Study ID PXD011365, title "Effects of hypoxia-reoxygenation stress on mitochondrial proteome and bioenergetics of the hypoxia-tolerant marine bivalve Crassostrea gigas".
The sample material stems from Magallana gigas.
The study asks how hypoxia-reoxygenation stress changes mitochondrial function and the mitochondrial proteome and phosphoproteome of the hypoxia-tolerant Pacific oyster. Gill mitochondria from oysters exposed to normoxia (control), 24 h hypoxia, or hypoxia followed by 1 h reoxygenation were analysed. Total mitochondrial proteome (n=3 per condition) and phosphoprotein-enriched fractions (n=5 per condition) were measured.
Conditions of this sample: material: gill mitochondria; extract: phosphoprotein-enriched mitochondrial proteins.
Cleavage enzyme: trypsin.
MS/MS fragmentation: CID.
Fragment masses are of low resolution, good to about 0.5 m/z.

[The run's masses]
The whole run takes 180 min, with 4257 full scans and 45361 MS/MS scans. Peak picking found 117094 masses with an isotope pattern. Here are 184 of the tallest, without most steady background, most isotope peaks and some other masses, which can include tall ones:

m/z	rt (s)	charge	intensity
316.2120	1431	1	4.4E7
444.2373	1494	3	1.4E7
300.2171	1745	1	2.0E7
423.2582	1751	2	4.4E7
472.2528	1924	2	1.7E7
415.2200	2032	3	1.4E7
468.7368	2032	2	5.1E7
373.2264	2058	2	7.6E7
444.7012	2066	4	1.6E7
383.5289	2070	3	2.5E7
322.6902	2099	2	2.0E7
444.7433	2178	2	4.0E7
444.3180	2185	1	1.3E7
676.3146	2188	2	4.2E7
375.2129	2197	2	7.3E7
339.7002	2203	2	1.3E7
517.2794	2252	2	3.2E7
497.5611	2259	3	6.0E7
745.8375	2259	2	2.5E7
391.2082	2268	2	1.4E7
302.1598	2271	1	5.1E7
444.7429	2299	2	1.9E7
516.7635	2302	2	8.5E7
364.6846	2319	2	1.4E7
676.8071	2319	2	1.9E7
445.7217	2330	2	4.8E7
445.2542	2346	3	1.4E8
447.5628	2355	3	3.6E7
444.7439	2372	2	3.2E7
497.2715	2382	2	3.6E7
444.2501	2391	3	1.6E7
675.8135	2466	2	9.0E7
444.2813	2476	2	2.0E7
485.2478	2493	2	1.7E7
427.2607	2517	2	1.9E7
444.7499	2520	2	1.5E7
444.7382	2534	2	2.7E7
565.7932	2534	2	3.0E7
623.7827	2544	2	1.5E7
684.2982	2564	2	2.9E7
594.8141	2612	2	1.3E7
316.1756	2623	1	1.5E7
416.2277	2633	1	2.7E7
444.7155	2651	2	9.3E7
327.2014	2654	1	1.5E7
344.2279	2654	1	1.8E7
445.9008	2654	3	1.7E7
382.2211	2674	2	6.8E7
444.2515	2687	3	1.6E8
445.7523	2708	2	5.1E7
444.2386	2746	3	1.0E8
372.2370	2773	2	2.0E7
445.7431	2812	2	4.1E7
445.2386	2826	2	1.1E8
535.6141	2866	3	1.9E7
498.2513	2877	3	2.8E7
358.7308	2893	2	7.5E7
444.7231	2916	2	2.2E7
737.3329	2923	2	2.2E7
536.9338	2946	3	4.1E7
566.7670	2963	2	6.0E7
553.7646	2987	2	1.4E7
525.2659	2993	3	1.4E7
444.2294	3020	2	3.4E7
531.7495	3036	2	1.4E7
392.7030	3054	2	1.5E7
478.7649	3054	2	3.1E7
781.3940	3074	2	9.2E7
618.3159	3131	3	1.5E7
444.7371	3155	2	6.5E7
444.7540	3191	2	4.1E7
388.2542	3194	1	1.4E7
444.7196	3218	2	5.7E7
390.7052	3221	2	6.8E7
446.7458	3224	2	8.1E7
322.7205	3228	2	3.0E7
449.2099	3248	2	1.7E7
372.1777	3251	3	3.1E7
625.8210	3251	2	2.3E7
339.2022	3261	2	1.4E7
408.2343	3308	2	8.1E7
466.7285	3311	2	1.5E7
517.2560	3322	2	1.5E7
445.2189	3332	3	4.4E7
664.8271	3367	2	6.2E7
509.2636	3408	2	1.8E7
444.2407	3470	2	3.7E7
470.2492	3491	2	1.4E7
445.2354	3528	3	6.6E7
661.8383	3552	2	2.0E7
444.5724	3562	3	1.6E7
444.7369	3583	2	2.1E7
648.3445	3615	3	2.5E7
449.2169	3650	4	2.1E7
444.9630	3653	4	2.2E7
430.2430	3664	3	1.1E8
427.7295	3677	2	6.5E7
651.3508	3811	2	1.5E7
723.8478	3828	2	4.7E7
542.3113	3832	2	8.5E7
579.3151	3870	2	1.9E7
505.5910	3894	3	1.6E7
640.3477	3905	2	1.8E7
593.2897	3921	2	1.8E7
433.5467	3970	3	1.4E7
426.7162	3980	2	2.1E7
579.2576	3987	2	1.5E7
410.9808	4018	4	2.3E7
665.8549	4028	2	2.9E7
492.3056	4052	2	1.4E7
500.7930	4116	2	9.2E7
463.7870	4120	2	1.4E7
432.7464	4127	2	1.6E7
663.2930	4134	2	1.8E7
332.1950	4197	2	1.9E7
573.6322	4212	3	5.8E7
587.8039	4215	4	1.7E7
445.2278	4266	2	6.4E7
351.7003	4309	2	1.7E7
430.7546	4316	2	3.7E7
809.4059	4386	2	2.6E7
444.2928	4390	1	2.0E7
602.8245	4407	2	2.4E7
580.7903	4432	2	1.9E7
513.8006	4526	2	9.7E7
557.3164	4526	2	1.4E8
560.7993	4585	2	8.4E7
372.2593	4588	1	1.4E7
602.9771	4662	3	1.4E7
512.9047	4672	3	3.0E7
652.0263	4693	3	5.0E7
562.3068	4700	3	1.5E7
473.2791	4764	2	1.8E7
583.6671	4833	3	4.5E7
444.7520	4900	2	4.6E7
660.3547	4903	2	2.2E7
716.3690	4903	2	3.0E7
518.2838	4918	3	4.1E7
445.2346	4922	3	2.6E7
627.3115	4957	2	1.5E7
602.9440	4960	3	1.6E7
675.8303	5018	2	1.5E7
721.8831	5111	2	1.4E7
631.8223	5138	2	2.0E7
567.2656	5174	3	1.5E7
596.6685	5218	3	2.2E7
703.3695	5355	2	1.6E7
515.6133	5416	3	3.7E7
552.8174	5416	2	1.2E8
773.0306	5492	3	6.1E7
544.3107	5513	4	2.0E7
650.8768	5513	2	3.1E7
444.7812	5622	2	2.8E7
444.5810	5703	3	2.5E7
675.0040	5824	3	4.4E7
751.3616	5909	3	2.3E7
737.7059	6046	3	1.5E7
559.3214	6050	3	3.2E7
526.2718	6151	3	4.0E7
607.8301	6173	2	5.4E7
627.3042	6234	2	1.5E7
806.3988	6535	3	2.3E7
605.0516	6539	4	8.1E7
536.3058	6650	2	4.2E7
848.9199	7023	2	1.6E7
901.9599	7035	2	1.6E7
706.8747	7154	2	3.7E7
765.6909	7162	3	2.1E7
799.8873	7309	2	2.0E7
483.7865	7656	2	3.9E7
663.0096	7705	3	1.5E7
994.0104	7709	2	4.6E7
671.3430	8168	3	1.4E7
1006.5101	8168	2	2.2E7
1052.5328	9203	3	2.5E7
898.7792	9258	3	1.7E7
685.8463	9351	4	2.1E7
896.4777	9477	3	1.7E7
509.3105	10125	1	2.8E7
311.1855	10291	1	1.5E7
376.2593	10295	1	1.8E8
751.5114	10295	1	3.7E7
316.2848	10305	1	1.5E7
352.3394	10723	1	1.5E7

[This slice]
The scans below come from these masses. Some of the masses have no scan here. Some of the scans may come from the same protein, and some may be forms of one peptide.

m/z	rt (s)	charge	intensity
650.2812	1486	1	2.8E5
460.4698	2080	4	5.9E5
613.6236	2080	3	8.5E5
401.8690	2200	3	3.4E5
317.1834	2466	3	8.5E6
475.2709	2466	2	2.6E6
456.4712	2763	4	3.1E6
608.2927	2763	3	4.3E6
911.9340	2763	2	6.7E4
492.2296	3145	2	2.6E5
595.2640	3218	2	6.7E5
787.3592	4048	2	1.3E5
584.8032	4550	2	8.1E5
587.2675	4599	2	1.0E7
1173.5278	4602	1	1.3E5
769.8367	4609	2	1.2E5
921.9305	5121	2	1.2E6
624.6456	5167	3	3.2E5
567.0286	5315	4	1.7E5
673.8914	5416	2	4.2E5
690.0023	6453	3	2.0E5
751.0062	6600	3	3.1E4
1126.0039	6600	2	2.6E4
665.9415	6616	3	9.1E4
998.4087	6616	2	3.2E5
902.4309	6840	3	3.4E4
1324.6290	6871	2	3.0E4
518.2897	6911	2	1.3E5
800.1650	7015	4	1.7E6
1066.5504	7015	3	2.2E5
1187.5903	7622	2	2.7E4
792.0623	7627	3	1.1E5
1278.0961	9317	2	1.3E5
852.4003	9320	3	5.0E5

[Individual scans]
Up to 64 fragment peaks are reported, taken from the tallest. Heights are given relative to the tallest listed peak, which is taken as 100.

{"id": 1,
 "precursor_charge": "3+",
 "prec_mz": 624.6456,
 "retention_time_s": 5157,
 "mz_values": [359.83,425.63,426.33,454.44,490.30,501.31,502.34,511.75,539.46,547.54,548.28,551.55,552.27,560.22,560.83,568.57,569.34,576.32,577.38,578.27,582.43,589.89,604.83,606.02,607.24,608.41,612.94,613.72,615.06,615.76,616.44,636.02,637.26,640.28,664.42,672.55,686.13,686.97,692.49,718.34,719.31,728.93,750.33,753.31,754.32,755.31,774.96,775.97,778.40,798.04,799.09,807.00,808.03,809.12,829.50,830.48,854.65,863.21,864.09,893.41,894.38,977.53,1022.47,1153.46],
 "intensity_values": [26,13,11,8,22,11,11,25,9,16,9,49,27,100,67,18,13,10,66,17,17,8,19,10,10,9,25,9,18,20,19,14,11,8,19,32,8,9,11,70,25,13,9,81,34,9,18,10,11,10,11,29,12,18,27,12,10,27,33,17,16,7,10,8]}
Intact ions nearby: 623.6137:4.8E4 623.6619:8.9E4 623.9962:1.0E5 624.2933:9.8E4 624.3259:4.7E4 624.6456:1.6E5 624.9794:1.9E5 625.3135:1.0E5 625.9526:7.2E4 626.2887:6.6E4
Peak labels: 425.63 is b7(2+), 490.30 is b8(2+), 501.31 is y4, 511.75 is y8(2+), 560.22 is y9(2+), 604.83 is b10(2+), 640.28 is b5, 664.42 is y5, 672.55 is y11-18(2+), 750.33 is b12(2+), 753.31 is b6, 754.32 is b6 M+1, 778.40 is y6, 807.00 is b13(2+), 893.41 is y7, 1022.47 is y8
Plausible peptides: {"MLHEELPEDNYQILK": 0.99}

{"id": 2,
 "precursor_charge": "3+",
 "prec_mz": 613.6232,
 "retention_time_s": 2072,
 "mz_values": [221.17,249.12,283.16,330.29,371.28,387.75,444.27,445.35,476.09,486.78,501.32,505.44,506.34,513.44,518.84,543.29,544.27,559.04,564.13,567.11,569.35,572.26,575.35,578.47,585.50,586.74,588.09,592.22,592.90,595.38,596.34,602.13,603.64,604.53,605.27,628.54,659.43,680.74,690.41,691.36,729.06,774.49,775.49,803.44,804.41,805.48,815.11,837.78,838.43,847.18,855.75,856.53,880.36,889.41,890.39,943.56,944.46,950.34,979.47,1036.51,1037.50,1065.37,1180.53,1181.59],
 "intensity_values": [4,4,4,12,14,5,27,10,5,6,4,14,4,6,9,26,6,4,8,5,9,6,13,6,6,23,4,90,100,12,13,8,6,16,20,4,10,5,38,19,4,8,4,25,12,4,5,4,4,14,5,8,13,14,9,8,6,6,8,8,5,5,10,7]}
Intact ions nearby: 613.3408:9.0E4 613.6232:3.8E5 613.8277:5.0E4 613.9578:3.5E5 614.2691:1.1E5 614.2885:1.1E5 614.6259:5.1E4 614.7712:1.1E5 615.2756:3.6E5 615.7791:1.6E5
Peak labels: 330.29 is y6(2+) or y3-17, 387.75 is y7(2+), 444.27 is y4, 518.84 is y9(2+) or y13(3+), 543.29 is b4, 544.27 is b4 M+1, 572.26 is y5, 575.35 is y10(2+), 659.43 is y6, 690.41 is b5, 691.36 is b5 M+1, 774.49 is y7, 775.49 is y7 M+1, 803.44 is b6, 804.41 is b6 M+1, 847.18 is b14(2+), 889.41 is y8, 890.39 is y8 M+1, 950.34 is b7, 1036.51 is y9, 1037.50 is y9 M+1, 1065.37 is b8, 1180.53 is b9, 1181.59 is b9 M+1
Plausible peptides: {"REEQFLM(+15.99)DDSKPAEK": 0.99}

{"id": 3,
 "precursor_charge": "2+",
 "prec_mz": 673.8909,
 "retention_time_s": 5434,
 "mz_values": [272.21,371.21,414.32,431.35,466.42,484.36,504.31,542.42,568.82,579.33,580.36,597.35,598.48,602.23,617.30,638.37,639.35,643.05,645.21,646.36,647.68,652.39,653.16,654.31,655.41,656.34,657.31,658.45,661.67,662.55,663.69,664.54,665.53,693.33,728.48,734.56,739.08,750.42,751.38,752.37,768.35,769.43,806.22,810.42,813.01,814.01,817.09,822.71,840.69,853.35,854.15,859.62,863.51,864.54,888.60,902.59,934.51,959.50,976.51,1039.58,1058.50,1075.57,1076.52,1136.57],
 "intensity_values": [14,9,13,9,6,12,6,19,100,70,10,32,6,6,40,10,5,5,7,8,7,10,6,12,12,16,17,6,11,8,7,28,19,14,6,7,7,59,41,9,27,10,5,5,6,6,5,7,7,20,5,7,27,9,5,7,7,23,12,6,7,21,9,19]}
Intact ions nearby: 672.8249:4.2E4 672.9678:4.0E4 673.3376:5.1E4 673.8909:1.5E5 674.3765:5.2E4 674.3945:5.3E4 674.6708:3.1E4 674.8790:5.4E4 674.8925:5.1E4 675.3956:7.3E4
Peak labels: 272.21 is y2, 371.21 is b4, 484.36 is b5, 579.33 is y5, 580.36 is y5 M+1, 597.35 is b6, 598.48 is b6 M+1, 638.37 is y12(2+), 654.31 is b7, 693.33 is y6, 750.42 is y7, 768.35 is b8, 769.43 is b8 M+1, 863.51 is y8, 864.54 is y8 M+1, 934.51 is a10, 959.50 is y9-17, 976.51 is y9, 1058.50 is b11-17, 1075.57 is b11, 1076.52 is b11 M+1
Plausible peptides: {"AADIILGNPPLPR": 0.99}

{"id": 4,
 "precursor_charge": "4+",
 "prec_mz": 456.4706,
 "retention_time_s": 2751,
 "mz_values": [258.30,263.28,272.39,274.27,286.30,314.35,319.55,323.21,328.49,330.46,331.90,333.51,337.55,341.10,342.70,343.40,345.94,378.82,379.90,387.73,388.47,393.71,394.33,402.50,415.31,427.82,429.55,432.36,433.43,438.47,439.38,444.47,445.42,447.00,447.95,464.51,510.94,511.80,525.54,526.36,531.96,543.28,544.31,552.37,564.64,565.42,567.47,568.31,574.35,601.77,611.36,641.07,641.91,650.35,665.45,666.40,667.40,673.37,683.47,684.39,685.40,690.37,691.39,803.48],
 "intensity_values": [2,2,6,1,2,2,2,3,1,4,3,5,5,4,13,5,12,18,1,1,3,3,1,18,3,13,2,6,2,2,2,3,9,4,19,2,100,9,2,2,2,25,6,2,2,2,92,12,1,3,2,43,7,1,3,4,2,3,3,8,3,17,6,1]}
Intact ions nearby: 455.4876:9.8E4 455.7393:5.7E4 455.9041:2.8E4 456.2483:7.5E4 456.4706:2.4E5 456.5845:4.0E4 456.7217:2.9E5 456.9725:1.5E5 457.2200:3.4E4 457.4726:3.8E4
Peak labels: 345.94 is b5(2+), 378.82 is y10(3+) or y7-18(2+), 402.50 is b6(2+), 415.31 is b3, 427.82 is y11(3+), 445.42 is y8(2+), 510.94 is y9(2+), 543.28 is b4, 544.31 is b4 M+1, 567.47 is y10(2+), 641.07 is y11(2+), 690.37 is b5 or b11(2+)
Plausible peptides: {"REEQFLMDDSKPAEK": 0.99}

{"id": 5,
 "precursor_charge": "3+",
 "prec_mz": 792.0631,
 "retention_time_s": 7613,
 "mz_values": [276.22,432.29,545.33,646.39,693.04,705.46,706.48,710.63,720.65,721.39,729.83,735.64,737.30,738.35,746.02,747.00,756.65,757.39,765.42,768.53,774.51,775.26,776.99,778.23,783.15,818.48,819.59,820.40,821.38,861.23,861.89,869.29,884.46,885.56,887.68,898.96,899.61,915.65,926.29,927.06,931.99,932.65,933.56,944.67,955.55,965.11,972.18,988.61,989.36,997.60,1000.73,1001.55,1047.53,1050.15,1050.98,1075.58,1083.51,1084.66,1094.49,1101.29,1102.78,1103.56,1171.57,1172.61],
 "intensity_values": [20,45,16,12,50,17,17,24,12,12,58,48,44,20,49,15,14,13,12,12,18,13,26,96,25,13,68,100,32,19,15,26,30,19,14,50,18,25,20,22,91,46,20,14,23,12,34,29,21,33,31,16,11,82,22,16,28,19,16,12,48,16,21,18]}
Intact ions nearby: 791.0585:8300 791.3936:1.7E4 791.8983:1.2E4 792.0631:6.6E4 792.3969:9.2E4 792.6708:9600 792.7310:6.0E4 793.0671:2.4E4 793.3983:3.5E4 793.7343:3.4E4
Peak labels: 276.22 is y2, 432.29 is y4, 545.33 is y5, 646.39 is y11(2+), 705.46 is y6, 710.63 is y12(2+), 721.39 is b13(2+), 737.30 is b7, 738.35 is b7 M+1, 746.02 is y13(2+), 778.23 is b14(2+), 819.59 is y14(2+), 820.40 is y7, 821.38 is y7 M+1, 884.46 is b8, 885.56 is b8 M+1, 915.65 is b16(2+), 955.55 is b9, 972.18 is b17(2+), 988.61 is y17-18(2+), 997.60 is y17(2+), 1000.73 is b18(2+), 1047.53 is y9, 1050.15 is b19(2+), 1083.51 is b10, 1084.66 is b10 M+1, 1102.78 is y19(2+)
Plausible peptides: {"AVPIEQVFAQDENIDC(+57.02)IGVTR": 0.99}

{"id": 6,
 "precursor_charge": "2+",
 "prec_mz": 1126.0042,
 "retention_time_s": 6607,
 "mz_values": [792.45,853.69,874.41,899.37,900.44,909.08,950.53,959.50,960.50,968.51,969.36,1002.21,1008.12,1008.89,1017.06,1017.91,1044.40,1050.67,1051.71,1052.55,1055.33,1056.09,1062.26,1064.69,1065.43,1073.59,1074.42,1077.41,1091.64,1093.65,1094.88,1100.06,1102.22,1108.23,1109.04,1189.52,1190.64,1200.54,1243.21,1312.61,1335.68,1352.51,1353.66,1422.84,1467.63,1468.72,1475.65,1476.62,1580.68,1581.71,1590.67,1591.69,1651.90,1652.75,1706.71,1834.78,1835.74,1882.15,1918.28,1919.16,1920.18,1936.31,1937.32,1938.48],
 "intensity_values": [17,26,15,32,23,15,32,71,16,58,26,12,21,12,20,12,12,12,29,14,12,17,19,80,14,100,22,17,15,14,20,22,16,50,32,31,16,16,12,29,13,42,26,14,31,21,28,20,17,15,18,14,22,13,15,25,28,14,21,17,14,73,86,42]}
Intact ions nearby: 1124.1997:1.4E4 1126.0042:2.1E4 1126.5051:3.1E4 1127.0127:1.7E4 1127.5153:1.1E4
Peak labels: 899.37 is b9, 900.44 is b9 M+1, 968.51 is b17(2+), 1017.06 is b18(2+), 1044.40 is b10-18, 1073.59 is b19(2+) or y19-18(2+), 1189.52 is y10, 1190.64 is y10 M+1, 1312.61 is b12, 1352.51 is y11, 1353.66 is y11 M+1, 1467.63 is y12, 1468.72 is y12 M+1, 1475.65 is b13, 1476.62 is b13 M+1, 1580.68 is y13, 1581.71 is y13 M+1, 1590.67 is b14, 1591.69 is b14 M+1, 1834.78 is b16, 1835.74 is b16 M+1
Plausible peptides: {"SPGETQALDYHLYDDETPLS": 0.99}

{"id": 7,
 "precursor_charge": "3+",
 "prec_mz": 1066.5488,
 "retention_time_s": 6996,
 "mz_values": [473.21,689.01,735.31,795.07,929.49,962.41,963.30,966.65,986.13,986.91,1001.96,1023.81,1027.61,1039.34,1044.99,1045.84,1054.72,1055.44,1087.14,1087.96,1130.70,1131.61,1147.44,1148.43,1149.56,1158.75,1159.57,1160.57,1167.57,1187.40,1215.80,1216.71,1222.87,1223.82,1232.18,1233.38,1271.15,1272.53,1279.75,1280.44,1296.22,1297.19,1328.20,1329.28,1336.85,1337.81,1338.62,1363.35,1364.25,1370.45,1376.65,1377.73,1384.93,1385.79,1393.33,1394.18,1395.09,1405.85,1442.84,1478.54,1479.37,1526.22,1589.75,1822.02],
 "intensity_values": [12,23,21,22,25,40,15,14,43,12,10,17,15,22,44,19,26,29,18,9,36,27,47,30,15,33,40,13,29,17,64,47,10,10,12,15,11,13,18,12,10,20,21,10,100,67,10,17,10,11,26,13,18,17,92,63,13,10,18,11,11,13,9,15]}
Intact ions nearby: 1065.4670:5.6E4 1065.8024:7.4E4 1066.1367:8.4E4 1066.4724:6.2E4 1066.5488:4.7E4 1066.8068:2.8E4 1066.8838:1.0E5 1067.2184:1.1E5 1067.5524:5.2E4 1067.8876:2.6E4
Peak labels: 473.21 is y3, 689.01 is y11(2+), 735.31 is y5, 795.07 is y13(2+), 929.49 is y25(3+), 962.41 is y26(3+) or b19(2+), 966.65 is y16(2+), 986.13 is y27(3+), 1023.81 is y28(3+), 1087.14 is y19(2+), 1130.70 is y20(2+), 1147.44 is y9, 1148.43 is y9 M+1, 1187.40 is y21(2+), 1215.80 is y22(2+), 1232.18 is b24(2+), 1279.75 is y23(2+), 1336.85 is y24(2+), 1363.35 is b26(2+), 1376.65 is y11, 1377.73 is y11 M+1, 1393.33 is y25(2+), 1442.84 is y26(2+), 1478.54 is y27(2+), 1822.02 is b18
Plausible peptides: {"ELAVLNQGLSGALTNKPDTKPTVDFDYYK": 0.99}

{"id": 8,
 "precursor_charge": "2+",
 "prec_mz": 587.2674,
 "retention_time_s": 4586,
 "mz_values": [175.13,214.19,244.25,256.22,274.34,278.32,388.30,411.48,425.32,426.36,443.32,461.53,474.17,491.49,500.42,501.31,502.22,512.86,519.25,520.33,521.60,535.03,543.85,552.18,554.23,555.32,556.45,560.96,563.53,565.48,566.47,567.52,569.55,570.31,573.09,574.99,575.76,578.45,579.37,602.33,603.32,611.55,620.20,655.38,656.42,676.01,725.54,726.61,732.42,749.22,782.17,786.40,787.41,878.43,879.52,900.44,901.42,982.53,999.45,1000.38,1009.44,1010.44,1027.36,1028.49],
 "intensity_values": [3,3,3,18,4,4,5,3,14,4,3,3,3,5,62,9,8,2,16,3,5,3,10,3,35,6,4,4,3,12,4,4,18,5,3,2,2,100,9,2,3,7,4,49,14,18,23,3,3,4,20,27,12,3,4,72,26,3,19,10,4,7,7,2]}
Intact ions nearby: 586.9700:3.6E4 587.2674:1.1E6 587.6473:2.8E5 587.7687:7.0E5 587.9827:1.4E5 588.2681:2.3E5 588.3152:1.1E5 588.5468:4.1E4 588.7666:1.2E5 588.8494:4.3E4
Peak labels: 175.13 is b2, 256.22 is b3-18, 278.32 is y2, 388.30 is b4, 425.32 is y3, 426.36 is y3 M+1, 500.42 is y8(2+), 519.25 is b5, 520.33 is b5 M+1, 543.85 is y9(2+), 554.23 is y4, 555.32 is y4 M+1, 578.45 is precursor-18(2+), 602.33 is b6-18, 603.32 is b6-17, 655.38 is y5, 656.42 is y5 M+1, 732.42 is b7-17, 786.40 is y6, 787.41 is y6 M+1, 878.43 is b8-18, 900.44 is y7, 901.42 is y7 M+1, 982.53 is y8-17, 999.45 is y8, 1000.38 is y8 M+1, 1009.44 is b9-18, 1010.44 is b9-17
Plausible peptides: {"SSVNMTEFMK": 0.99}

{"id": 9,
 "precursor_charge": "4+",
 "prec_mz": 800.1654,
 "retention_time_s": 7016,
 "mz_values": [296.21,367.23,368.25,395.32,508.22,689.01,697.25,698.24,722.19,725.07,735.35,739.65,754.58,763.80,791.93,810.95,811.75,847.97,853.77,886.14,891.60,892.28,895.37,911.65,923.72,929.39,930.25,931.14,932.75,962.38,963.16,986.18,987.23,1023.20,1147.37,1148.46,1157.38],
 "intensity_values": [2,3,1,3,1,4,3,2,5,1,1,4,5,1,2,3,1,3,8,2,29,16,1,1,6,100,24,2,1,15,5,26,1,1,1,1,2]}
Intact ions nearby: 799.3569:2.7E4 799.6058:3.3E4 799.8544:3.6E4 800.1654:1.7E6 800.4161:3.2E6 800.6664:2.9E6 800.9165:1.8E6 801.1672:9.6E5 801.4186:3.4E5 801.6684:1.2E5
The same neutral mass as scan 7, at another charge and at about the same time. Recurring here: that scan's y11(2+), y25(3+) and y27(3+).
Peak labels: 395.32 is b4-18, 689.01 is y11(2+), 810.95 is y22(3+), 891.60 is y24(3+), 929.39 is y25(3+), 962.38 is b19(2+) or y26(3+), 986.18 is y27(3+)
Plausible peptides: {"ELAVLNQGLSGALTNKPDTKPTVDFDYYK": 0.90}

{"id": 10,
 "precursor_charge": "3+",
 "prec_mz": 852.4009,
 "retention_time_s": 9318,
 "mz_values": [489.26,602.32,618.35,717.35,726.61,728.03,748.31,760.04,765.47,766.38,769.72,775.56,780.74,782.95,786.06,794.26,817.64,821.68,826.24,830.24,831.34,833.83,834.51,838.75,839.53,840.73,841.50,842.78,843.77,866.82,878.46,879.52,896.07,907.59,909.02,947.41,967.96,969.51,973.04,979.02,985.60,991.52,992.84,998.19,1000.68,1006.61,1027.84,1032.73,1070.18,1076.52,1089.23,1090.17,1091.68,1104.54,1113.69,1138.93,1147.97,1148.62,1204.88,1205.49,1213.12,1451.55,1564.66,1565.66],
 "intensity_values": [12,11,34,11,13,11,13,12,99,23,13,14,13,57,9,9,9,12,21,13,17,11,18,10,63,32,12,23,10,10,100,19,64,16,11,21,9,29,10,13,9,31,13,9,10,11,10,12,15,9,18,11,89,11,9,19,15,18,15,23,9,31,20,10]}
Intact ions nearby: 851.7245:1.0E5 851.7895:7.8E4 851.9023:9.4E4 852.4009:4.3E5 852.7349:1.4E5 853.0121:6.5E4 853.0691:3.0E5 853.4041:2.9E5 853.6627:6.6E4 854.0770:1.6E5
Peak labels: 489.26 is y4, 602.32 is b6, 618.35 is y5, 717.35 is b7 or b13-18(2+), 726.61 is b13(2+), 748.31 is y6-17, 765.47 is y6, 766.38 is y6 M+1, 782.95 is b14(2+), 831.34 is b8-17, 839.53 is b15(2+), 878.46 is y7, 879.52 is y7 M+1, 896.07 is b16(2+), 947.41 is b9, 969.51 is b17(2+), 991.52 is y8, 1076.52 is b10, 1104.54 is y9, 1148.62 is b20(2+), 1205.49 is b11, 1451.55 is b13, 1564.66 is b14, 1565.66 is b14 M+1
Plausible peptides: {"ISQSGEDMVEEMDLIIFENDLK": 0.99}

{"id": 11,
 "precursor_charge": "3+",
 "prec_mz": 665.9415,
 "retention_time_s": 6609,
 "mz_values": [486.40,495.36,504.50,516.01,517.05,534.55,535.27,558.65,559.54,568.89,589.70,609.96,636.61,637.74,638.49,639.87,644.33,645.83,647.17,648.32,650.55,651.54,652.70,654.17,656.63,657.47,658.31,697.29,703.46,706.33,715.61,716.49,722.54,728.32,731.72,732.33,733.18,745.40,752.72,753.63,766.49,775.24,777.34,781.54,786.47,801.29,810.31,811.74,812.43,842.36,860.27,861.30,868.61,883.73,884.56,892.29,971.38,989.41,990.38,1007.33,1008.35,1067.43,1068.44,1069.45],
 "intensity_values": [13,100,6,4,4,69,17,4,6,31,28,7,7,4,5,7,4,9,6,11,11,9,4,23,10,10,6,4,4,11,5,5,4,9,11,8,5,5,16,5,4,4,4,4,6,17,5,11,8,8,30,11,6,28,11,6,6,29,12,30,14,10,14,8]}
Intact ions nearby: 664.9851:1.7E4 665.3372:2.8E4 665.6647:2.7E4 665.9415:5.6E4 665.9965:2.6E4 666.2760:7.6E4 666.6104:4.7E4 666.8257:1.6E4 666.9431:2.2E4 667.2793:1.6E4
Peak labels: 495.36 is y9(2+), 568.89 is y10(2+), 645.83 is b10(2+), 650.55 is y11(2+), 697.29 is b5, 706.33 is y6, 731.72 is y12(2+), 777.34 is y7, 811.74 is y13(2+), 842.36 is b6-18, 860.27 is b6, 861.30 is b6 M+1, 868.61 is y14(2+), 892.29 is y8, 989.41 is y9 or b7-18, 1007.33 is b7, 1008.35 is b7 M+1
Plausible peptides: {"EMLC(+57.02)YYFPDASNNDEK": 0.99}

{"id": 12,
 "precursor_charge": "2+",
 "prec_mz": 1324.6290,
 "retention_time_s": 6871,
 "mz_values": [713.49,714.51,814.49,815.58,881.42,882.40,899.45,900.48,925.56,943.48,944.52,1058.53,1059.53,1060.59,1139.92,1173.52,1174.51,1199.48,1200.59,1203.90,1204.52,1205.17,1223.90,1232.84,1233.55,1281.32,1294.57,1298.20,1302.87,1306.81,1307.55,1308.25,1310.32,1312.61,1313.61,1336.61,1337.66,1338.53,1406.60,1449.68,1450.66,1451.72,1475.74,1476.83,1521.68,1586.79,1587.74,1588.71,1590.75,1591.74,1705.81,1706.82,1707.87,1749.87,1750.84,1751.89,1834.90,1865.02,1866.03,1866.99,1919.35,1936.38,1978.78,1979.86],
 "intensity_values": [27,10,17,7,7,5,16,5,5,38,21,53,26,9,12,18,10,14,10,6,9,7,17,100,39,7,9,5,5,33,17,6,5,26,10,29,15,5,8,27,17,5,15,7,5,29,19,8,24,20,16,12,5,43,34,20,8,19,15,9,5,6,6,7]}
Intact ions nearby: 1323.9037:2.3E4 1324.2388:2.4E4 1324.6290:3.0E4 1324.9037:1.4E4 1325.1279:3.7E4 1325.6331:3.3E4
Against scan 6, this peptide measures about 397.25 Da heavier. Recurring here: scan 6's b9, b12, b13, b14 and b16. Moved by the same mass: that scan's y10 to 1586.79 (y13 here), y11 to 1749.87 (y14 here), y12 to 1865.02 (y15 here).
Peak labels: 713.49 is y6, 714.51 is y6 M+1, 814.49 is y7, 815.58 is y7 M+1, 881.42 is b9-18, 899.45 is b9, 900.48 is b9 M+1, 925.56 is y8-18, 943.48 is y8, 944.52 is y8 M+1, 1058.53 is y9, 1059.53 is y9 M+1, 1173.52 is y10, 1174.51 is y10 M+1, 1199.48 is b11, 1200.59 is b11 M+1, 1232.84 is y21(2+), 1281.32 is y22(2+), 1294.57 is b12-18, 1312.61 is b12, 1313.61 is b12 M+1, 1336.61 is y11, 1337.66 is y11 M+1, 1449.68 is y12, 1450.66 is y12 M+1, 1475.74 is b13, 1476.83 is b13 M+1, 1586.79 is y13, 1587.74 is y13 M+1, 1590.75 is b14, 1591.74 is b14 M+1, 1705.81 is b15, 1706.82 is b15 M+1, 1749.87 is y14, 1750.84 is y14 M+1, 1834.90 is b16, 1865.02 is y15, 1866.03 is y15 M+1
Plausible peptides: {"SPGETQALDYHLYDDETPLSQLR": 0.99}

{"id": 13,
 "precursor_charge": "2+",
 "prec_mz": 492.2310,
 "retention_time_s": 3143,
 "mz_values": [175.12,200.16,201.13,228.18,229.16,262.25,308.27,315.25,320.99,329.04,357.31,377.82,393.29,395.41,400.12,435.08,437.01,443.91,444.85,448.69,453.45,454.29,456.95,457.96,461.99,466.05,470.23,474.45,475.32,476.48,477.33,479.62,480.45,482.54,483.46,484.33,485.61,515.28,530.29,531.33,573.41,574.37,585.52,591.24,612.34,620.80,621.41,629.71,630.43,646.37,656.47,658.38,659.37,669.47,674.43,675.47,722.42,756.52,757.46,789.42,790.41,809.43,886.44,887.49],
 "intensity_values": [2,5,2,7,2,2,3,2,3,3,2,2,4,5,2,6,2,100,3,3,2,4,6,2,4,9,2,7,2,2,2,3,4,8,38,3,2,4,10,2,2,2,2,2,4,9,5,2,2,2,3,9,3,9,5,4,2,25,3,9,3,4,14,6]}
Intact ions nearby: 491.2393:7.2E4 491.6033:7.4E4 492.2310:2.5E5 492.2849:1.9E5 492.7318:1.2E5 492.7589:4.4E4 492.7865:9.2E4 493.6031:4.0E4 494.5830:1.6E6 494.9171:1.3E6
Peak labels: 262.25 is y2, 308.27 is b3-18, 393.29 is y3, 443.91 is y7(2+), 454.29 is b4, 483.46 is precursor-18(2+), 530.29 is y4, 531.33 is y4 M+1, 573.41 is b5-18, 591.24 is b5, 658.38 is y5, 659.37 is y5 M+1, 789.42 is y6, 790.41 is y6 M+1, 809.43 is b7, 886.44 is y7, 887.49 is y7 M+1
Plausible peptides: {"PPMQHMSR": 0.99}

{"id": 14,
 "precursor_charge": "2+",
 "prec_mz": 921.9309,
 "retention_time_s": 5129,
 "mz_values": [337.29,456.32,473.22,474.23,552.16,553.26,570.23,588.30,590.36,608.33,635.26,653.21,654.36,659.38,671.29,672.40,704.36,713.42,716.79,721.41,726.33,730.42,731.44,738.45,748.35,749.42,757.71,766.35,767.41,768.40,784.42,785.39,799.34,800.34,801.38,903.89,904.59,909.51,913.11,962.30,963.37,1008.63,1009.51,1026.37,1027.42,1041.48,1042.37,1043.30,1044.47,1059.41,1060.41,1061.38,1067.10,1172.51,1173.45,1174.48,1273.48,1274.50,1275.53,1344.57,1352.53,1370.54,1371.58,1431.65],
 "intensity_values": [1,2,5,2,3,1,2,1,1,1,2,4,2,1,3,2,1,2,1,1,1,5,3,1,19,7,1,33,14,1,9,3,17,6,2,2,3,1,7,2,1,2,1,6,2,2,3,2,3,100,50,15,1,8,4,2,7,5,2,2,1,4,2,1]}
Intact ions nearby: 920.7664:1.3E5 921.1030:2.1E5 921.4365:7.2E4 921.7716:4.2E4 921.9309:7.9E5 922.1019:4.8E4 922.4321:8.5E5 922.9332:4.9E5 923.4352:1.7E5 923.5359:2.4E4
Peak labels: 473.22 is y4, 552.16 is b5-18, 553.26 is b5-18 M+1, 653.21 is b6-18, 654.36 is b6-18 M+1, 671.29 is b6, 672.40 is b6 M+1, 766.35 is b7-18, 767.41 is b7-18 M+1, 784.42 is b7, 785.39 is b7 M+1, 799.34 is y7, 800.34 is y7 M+1, 913.11 is precursor-18(2+), 1026.37 is b9-18, 1027.42 is b9-18 M+1, 1042.37 is y9-17, 1043.30 is y9-17 M+1, 1044.47 is b9, 1059.41 is y9, 1060.41 is y9 M+1, 1172.51 is y10, 1173.45 is y10 M+1, 1273.48 is y11, 1274.50 is y11 M+1, 1370.54 is b12, 1371.58 is b12 M+1
Plausible peptides: {"FYTSATIPYPNDPDNK": 0.99}

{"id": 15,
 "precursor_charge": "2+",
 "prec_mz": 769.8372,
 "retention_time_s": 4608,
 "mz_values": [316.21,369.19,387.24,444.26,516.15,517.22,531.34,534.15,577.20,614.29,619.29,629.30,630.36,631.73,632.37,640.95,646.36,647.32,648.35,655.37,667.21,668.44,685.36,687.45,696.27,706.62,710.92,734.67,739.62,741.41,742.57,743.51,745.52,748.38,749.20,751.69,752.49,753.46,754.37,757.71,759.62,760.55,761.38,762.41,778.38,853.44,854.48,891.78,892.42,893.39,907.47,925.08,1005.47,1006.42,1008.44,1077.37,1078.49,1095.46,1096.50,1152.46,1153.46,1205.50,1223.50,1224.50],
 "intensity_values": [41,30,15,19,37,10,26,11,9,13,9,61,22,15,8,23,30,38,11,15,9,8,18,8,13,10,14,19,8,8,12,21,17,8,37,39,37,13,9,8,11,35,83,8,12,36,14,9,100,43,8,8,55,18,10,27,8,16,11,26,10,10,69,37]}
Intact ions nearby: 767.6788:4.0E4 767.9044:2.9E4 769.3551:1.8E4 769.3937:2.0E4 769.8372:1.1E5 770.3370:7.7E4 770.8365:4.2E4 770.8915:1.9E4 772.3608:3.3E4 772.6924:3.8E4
Peak labels: 316.21 is y3, 369.19 is b3-18, 387.24 is b3, 444.26 is y4, 516.15 is b4-18, 531.34 is y5, 534.15 is b4, 619.29 is a5, 629.30 is b5-18, 640.95 is y11(2+), 646.36 is y6, 647.32 is b5, 648.35 is b5 M+1, 687.45 is b12-18(2+), 760.55 is precursor-18(2+), 761.38 is y7, 762.41 is y7 M+1, 778.38 is b6, 892.42 is y8, 1005.47 is y9, 1006.42 is y9 M+1, 1008.44 is b8, 1077.37 is b9-18, 1095.46 is b9, 1096.50 is b9 M+1, 1152.46 is y10, 1153.46 is y10 M+1, 1205.50 is b10-18, 1223.50 is b10, 1224.50 is b10 M+1
Plausible peptides: {"EEQFLMDDSKPAE": 0.99}

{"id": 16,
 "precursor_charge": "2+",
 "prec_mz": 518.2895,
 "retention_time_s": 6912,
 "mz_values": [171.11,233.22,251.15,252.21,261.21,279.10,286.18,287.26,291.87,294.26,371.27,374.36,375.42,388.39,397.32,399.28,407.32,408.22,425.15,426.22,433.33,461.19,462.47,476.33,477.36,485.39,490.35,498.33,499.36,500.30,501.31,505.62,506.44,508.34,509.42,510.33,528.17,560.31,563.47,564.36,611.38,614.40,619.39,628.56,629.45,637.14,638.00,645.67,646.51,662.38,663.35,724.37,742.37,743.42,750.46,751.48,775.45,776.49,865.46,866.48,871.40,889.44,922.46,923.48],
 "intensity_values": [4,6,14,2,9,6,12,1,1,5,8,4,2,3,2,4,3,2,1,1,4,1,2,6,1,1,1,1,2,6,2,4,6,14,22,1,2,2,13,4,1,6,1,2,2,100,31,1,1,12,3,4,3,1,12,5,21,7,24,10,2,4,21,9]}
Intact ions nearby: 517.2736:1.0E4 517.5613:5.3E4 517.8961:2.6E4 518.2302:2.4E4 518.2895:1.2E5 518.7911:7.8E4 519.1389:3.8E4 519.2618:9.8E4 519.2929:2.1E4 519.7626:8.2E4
Peak labels: 171.11 is b2, 286.18 is b3, 294.26 is y2, 371.27 is a4, 399.28 is b4, 407.32 is y3, 433.33 is y7(2+), 500.30 is a5, 508.34 is y4, 509.42 is precursor-18(2+), 629.45 is b6, 637.14 is y5, 638.00 is y5 M+1, 724.37 is b7-18, 742.37 is b7, 743.42 is b7 M+1, 750.46 is y6, 751.48 is y6 M+1, 865.46 is y7, 866.48 is y7 M+1, 871.40 is b8-18, 889.44 is b8, 922.46 is y8, 923.48 is y8 M+1
Plausible peptides: {"LGDLETLFK": 0.99}

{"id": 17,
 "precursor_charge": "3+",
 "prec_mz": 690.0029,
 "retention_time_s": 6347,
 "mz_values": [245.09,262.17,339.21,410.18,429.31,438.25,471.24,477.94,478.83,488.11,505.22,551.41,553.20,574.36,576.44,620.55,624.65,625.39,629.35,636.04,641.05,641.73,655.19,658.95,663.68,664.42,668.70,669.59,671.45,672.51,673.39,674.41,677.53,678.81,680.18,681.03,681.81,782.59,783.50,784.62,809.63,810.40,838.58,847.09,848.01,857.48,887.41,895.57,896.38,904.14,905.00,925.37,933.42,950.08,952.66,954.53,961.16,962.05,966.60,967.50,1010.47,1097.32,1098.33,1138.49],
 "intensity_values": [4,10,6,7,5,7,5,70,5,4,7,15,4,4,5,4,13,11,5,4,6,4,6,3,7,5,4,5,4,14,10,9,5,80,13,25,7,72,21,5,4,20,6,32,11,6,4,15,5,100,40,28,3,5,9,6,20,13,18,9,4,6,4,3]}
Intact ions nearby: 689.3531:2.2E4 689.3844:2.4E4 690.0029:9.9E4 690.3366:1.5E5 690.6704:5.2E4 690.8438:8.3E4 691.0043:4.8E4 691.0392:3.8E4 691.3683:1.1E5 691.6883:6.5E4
Peak labels: 245.09 is b2-17, 262.17 is b2, 477.94 is y8(2+), 505.22 is b4, 551.41 is y9(2+), 624.65 is y10(2+), 782.59 is y12(2+), 847.09 is y13(2+), 857.48 is y7, 904.14 is y14(2+), 954.53 is y8, 961.16 is y15(2+)
Plausible peptides: {"FNNEWEFFPPKEISQR": 0.99}

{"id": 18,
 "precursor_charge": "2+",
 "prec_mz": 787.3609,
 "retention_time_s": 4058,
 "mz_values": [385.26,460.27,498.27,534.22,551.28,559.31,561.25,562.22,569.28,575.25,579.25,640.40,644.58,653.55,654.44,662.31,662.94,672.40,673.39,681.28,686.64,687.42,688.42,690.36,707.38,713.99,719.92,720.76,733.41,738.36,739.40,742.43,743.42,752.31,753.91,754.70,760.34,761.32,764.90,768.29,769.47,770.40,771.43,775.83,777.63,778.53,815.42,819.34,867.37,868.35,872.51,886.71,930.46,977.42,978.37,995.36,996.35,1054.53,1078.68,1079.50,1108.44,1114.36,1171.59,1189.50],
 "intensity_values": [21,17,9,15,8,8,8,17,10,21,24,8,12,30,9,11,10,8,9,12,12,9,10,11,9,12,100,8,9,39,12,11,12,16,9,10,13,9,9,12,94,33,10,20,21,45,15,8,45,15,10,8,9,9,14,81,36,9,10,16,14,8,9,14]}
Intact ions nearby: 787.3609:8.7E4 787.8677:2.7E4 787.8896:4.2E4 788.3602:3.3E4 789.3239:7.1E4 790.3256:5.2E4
Peak labels: 460.27 is y4, 498.27 is y8(2+), 551.28 is a5, 561.25 is b5-18, 562.22 is b5-17, 575.25 is y5, 579.25 is b5, 662.31 is y11(2+), 690.36 is b6-17, 707.38 is b6, 738.36 is y6, 739.40 is y6 M+1, 778.53 is precursor-18(2+), 819.34 is b7-17, 867.37 is y7, 868.35 is y7 M+1, 977.42 is y8-18, 978.37 is y8-17, 995.36 is y8, 996.35 is y8 M+1, 1108.44 is y9, 1114.36 is b9, 1171.59 is b10
Plausible peptides: {"YSTNIQEYDGEVR": 0.99}

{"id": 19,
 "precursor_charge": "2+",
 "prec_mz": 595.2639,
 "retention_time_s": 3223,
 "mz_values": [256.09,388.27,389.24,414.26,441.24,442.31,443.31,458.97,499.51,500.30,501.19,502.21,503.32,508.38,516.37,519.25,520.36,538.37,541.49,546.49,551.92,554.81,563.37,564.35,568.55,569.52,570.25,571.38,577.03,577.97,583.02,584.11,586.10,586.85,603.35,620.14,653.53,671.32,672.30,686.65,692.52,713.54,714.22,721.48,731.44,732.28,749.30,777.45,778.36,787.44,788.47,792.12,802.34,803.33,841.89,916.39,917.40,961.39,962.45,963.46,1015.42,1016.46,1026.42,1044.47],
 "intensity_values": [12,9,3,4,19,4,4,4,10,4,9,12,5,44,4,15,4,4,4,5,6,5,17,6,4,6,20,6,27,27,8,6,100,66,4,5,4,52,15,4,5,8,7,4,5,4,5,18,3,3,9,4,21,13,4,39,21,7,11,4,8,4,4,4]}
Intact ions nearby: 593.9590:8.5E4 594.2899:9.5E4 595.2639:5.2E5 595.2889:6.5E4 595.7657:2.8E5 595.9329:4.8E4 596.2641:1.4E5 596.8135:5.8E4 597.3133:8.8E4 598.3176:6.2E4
Compared with scan 8, the neutral mass is about 15.99 Da heavier. Recurring here: scan 8's b4 and b5. Shifted by that mass: that scan's y3 to 441.24, y4 to 570.25, y5 to 671.32, y6 to 802.34, y7 to 916.39.
Peak labels: 256.09 is b3-18, 388.27 is b4, 441.24 is y3, 442.31 is y3 M+1, 501.19 is b5-18, 502.21 is b5-17, 508.38 is y8(2+), 519.25 is b5, 520.36 is b5 M+1, 570.25 is y4, 571.38 is y4 M+1, 586.10 is precursor-18(2+), 603.35 is b6-17, 671.32 is y5, 672.30 is y5 M+1, 749.30 is b7, 802.34 is y6, 803.33 is y6 M+1, 916.39 is y7, 917.40 is y7 M+1, 1026.42 is b9-17
Plausible peptides: {"SSVNMTEFM(+15.99)K": 0.99}

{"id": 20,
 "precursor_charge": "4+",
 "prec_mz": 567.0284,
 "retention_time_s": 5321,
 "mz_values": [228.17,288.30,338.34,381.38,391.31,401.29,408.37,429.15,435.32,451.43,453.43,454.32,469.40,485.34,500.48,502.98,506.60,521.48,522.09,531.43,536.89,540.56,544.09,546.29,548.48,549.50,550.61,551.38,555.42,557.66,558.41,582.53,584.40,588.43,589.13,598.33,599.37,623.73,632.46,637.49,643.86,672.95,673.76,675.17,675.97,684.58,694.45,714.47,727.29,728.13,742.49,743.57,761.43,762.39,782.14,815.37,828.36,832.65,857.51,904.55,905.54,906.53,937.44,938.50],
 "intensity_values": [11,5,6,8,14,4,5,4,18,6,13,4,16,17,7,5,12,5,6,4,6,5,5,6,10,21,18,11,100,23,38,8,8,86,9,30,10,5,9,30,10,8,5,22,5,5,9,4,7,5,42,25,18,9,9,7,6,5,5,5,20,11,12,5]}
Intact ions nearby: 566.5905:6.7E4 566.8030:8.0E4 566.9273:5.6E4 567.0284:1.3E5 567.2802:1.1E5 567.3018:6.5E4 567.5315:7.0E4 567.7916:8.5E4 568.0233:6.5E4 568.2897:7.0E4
Peak labels: none
Plausible peptides: unidentified

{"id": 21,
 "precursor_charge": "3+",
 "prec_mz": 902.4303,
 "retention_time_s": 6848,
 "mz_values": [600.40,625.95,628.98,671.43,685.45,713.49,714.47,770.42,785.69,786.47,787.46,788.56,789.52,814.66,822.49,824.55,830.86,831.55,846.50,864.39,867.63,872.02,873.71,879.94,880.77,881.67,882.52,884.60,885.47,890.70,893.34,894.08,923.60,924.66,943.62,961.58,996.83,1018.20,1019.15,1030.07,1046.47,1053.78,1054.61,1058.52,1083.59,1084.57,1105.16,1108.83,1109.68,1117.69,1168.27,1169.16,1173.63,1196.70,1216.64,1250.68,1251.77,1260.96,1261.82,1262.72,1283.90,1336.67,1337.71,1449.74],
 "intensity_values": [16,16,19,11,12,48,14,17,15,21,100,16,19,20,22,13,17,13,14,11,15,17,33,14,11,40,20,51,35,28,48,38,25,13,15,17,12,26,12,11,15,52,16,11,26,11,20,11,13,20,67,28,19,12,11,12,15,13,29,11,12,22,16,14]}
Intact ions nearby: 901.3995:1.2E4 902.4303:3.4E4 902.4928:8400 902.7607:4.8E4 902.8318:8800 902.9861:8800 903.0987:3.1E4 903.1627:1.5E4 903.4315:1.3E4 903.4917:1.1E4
Compared with scan 12, this peptide measures about 57.03 Da heavier. The peaks in common include scan 12's y6, y7, y8, y9, y10, y11 and y12.
Peak labels: 600.40 is b6, 628.98 is b11(2+), 671.43 is b7, 685.45 is b12(2+), 713.49 is y6, 714.47 is y6 M+1, 814.66 is y7, 822.49 is y13(2+) or y20(3+), 824.55 is b14(2+), 873.71 is y22(3+), 943.62 is y8, 961.58 is y15(2+), 1018.20 is y16(2+), 1053.78 is y17(2+), 1058.52 is y9, 1117.69 is y18(2+), 1168.27 is y19(2+), 1173.63 is y10, 1336.67 is y11, 1337.71 is y11 M+1, 1449.74 is y12
Plausible peptides: {"SPGETQALDYH(+57.02)LYDDETPLSQLR": 0.70, "another sequence or form": 0.30}

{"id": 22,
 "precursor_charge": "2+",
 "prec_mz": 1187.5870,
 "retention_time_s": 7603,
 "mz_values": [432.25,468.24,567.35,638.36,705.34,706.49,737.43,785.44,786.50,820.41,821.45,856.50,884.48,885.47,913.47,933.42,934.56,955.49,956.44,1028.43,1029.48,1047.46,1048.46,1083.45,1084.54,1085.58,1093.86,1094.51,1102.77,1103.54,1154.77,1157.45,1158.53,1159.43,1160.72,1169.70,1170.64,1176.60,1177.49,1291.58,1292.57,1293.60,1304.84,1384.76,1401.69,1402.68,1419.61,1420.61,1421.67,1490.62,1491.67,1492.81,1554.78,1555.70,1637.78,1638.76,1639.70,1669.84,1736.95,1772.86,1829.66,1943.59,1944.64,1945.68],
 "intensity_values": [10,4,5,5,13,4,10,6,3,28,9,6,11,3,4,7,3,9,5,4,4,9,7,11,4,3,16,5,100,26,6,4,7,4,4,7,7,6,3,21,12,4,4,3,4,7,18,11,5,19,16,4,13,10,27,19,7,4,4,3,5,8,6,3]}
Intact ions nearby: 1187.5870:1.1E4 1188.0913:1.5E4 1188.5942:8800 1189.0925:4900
Same neutral mass as scan 5, at another charge and at about the same time. The peaks in common include scan 5's b8, b9, b10, y4, y6, y7, y9 and y19(2+).
Peak labels: 432.25 is y4, 638.36 is b6, 705.34 is y6, 706.49 is y6 M+1, 737.43 is b7, 820.41 is y7, 821.45 is y7 M+1, 856.50 is a8, 884.48 is b8, 885.47 is b8 M+1, 933.42 is y8, 934.56 is y8 M+1, 955.49 is b9, 956.44 is b9 M+1, 1047.46 is y9, 1048.46 is y9 M+1, 1083.45 is b10, 1084.54 is b10 M+1, 1102.77 is y19(2+), 1158.53 is y10-18, 1170.64 is a11, 1176.60 is y10, 1177.49 is y10 M+1, 1291.58 is y11, 1292.57 is y11 M+1, 1401.69 is y12-18, 1402.68 is y12-17, 1419.61 is y12, 1420.61 is y12 M+1, 1490.62 is y13, 1491.67 is y13 M+1, 1554.78 is b14, 1555.70 is b14 M+1, 1637.78 is y14, 1638.76 is y14 M+1, 1669.84 is b15, 1736.95 is y15
Plausible peptides: {"AVPIEQVFAQDENIDC(+57.02)IGVTR": 0.99}

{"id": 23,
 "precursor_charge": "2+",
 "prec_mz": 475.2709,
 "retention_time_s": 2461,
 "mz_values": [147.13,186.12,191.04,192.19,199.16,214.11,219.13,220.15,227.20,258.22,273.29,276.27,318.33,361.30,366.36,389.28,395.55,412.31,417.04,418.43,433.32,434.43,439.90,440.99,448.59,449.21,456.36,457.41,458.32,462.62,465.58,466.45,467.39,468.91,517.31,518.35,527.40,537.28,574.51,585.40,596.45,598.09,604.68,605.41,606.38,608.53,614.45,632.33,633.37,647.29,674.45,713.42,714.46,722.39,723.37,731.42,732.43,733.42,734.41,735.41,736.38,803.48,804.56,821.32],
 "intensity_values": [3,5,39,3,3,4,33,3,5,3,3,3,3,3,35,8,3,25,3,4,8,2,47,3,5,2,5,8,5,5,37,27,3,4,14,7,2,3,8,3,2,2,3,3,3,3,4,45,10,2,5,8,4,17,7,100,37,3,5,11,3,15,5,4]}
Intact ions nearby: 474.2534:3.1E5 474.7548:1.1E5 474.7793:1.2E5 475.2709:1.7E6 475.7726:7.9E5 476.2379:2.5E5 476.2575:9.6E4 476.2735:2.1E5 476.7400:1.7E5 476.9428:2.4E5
Peak labels: 147.13 is y1, 191.04 is a2, 219.13 is b2, 258.22 is y2-18, 276.27 is y2, 318.33 is b3, 366.36 is y6(2+), 389.28 is y3, 433.32 is b4, 434.43 is b4 M+1, 439.90 is y7(2+), 517.31 is y4, 518.35 is y4 M+1, 614.45 is y5-18, 632.33 is y5, 633.37 is y5 M+1, 674.45 is b6, 713.42 is y6-18, 731.42 is y6, 732.43 is y6 M+1, 803.48 is b7, 804.56 is b7 M+1
Plausible peptides: {"AFVDKLEK": 0.99}

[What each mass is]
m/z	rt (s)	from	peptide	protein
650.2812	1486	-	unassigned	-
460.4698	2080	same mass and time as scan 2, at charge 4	REEQFLM(+15.99)DDSKPAEK	ATP synthase subunit d, mitochondrial (A0A8W8MI88)
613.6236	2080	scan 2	REEQFLM(+15.99)DDSKPAEK	ATP synthase subunit d, mitochondrial (A0A8W8MI88)
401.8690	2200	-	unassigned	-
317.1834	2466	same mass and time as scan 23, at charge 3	AFVDKLEK	ATP synthase subunit d, mitochondrial (A0A8W8MI88)
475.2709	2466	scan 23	AFVDKLEK	ATP synthase subunit d, mitochondrial (A0A8W8MI88)
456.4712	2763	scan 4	REEQFLMDDSKPAEK	ATP synthase subunit d, mitochondrial (A0A8W8MI88)
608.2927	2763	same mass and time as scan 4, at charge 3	REEQFLMDDSKPAEK	ATP synthase subunit d, mitochondrial (A0A8W8MI88)
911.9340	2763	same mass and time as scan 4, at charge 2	REEQFLMDDSKPAEK	ATP synthase subunit d, mitochondrial (A0A8W8MI88)
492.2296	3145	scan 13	PPMQHMSR	ATP synthase subunit d, mitochondrial (A0A8W8MI88)
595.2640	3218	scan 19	SSVNMTEFM(+15.99)K	ATP synthase subunit d, mitochondrial (A0A8W8MI88)
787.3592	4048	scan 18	YSTNIQEYDGEVR	Chitin-binding type-2 domain-containing protein (A0A8W8IUM4)
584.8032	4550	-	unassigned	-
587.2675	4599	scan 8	SSVNMTEFMK	ATP synthase subunit d, mitochondrial (A0A8W8MI88)
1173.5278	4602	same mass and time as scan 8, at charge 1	SSVNMTEFMK	ATP synthase subunit d, mitochondrial (A0A8W8MI88)
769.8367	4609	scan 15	EEQFLMDDSKPAE	ATP synthase subunit d, mitochondrial (A0A8W8MI88)
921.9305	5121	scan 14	FYTSATIPYPNDPDNK	ATP synthase subunit d, mitochondrial (A0A8W8MI88)
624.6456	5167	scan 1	MLHEELPEDNYQILK	Rho GTPase-activating protein 1 (A0A8W8J414)
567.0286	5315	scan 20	unassigned	-
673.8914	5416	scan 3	AADIILGNPPLPR	Choline dehydrogenase (A0A8W8K470)
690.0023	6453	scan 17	FNNEWEFFPPKEISQR	ATP synthase subunit d, mitochondrial (A0A8W8MI88)
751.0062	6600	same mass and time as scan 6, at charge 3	SPGETQALDYHLYDDETPLS	Uncharacterized protein (A0A8W8K383)
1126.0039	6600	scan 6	SPGETQALDYHLYDDETPLS	Uncharacterized protein (A0A8W8K383)
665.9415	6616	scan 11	EMLC(+57.02)YYFPDASNNDEK	ATP synthase subunit d, mitochondrial (A0A8W8MI88)
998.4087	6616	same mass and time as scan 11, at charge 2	EMLC(+57.02)YYFPDASNNDEK	ATP synthase subunit d, mitochondrial (A0A8W8MI88)
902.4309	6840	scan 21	SPGETQALDYH(+57.02)LYDDETPLSQLR (uncertain)	Uncharacterized protein (A0A8W8K383), if the peptide is right
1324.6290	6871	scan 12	SPGETQALDYHLYDDETPLSQLR	Uncharacterized protein (A0A8W8K383)
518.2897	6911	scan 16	LGDLETLFK	Choline dehydrogenase (A0A8W8K470)
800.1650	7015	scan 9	ELAVLNQGLSGALTNKPDTKPTVDFDYYK	ATP synthase subunit d, mitochondrial (A0A8W8MI88)
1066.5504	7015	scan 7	ELAVLNQGLSGALTNKPDTKPTVDFDYYK	ATP synthase subunit d, mitochondrial (A0A8W8MI88)
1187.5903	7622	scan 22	AVPIEQVFAQDENIDC(+57.02)IGVTR	60S ribosomal protein L3 (K1Q1F4)
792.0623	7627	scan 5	AVPIEQVFAQDENIDC(+57.02)IGVTR	60S ribosomal protein L3 (K1Q1F4)
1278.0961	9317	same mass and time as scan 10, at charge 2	ISQSGEDMVEEMDLIIFENDLK	ATP synthase subunit d, mitochondrial (A0A8W8MI88)
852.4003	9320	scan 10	ISQSGEDMVEEMDLIIFENDLK	ATP synthase subunit d, mitochondrial (A0A8W8MI88)

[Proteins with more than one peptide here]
- Scans 2, 4, 7, 8, 9, 10, 11, 13, 14, 15, 17, 19 and 23: 10 peptides of ATP synthase subunit d, mitochondrial (A0A8W8MI88, Magallana gigas). These scans cover residues 15-24, 36-64, 71-94, 121-142, 150-173, 206-221 and 231-245 of its 245 residues.
- Scans 3 and 16: 2 peptides of Choline dehydrogenase (A0A8W8K470, Magallana gigas). These scans cover residues 182-190 and 1164-1176 of its 1191 residues.
- Scans 6 and 12: 2 peptides of Uncharacterized protein (A0A8W8K383, Magallana gigas). These scans cover residues 71-93 of its 248 residues. Scan 21 may belong here too.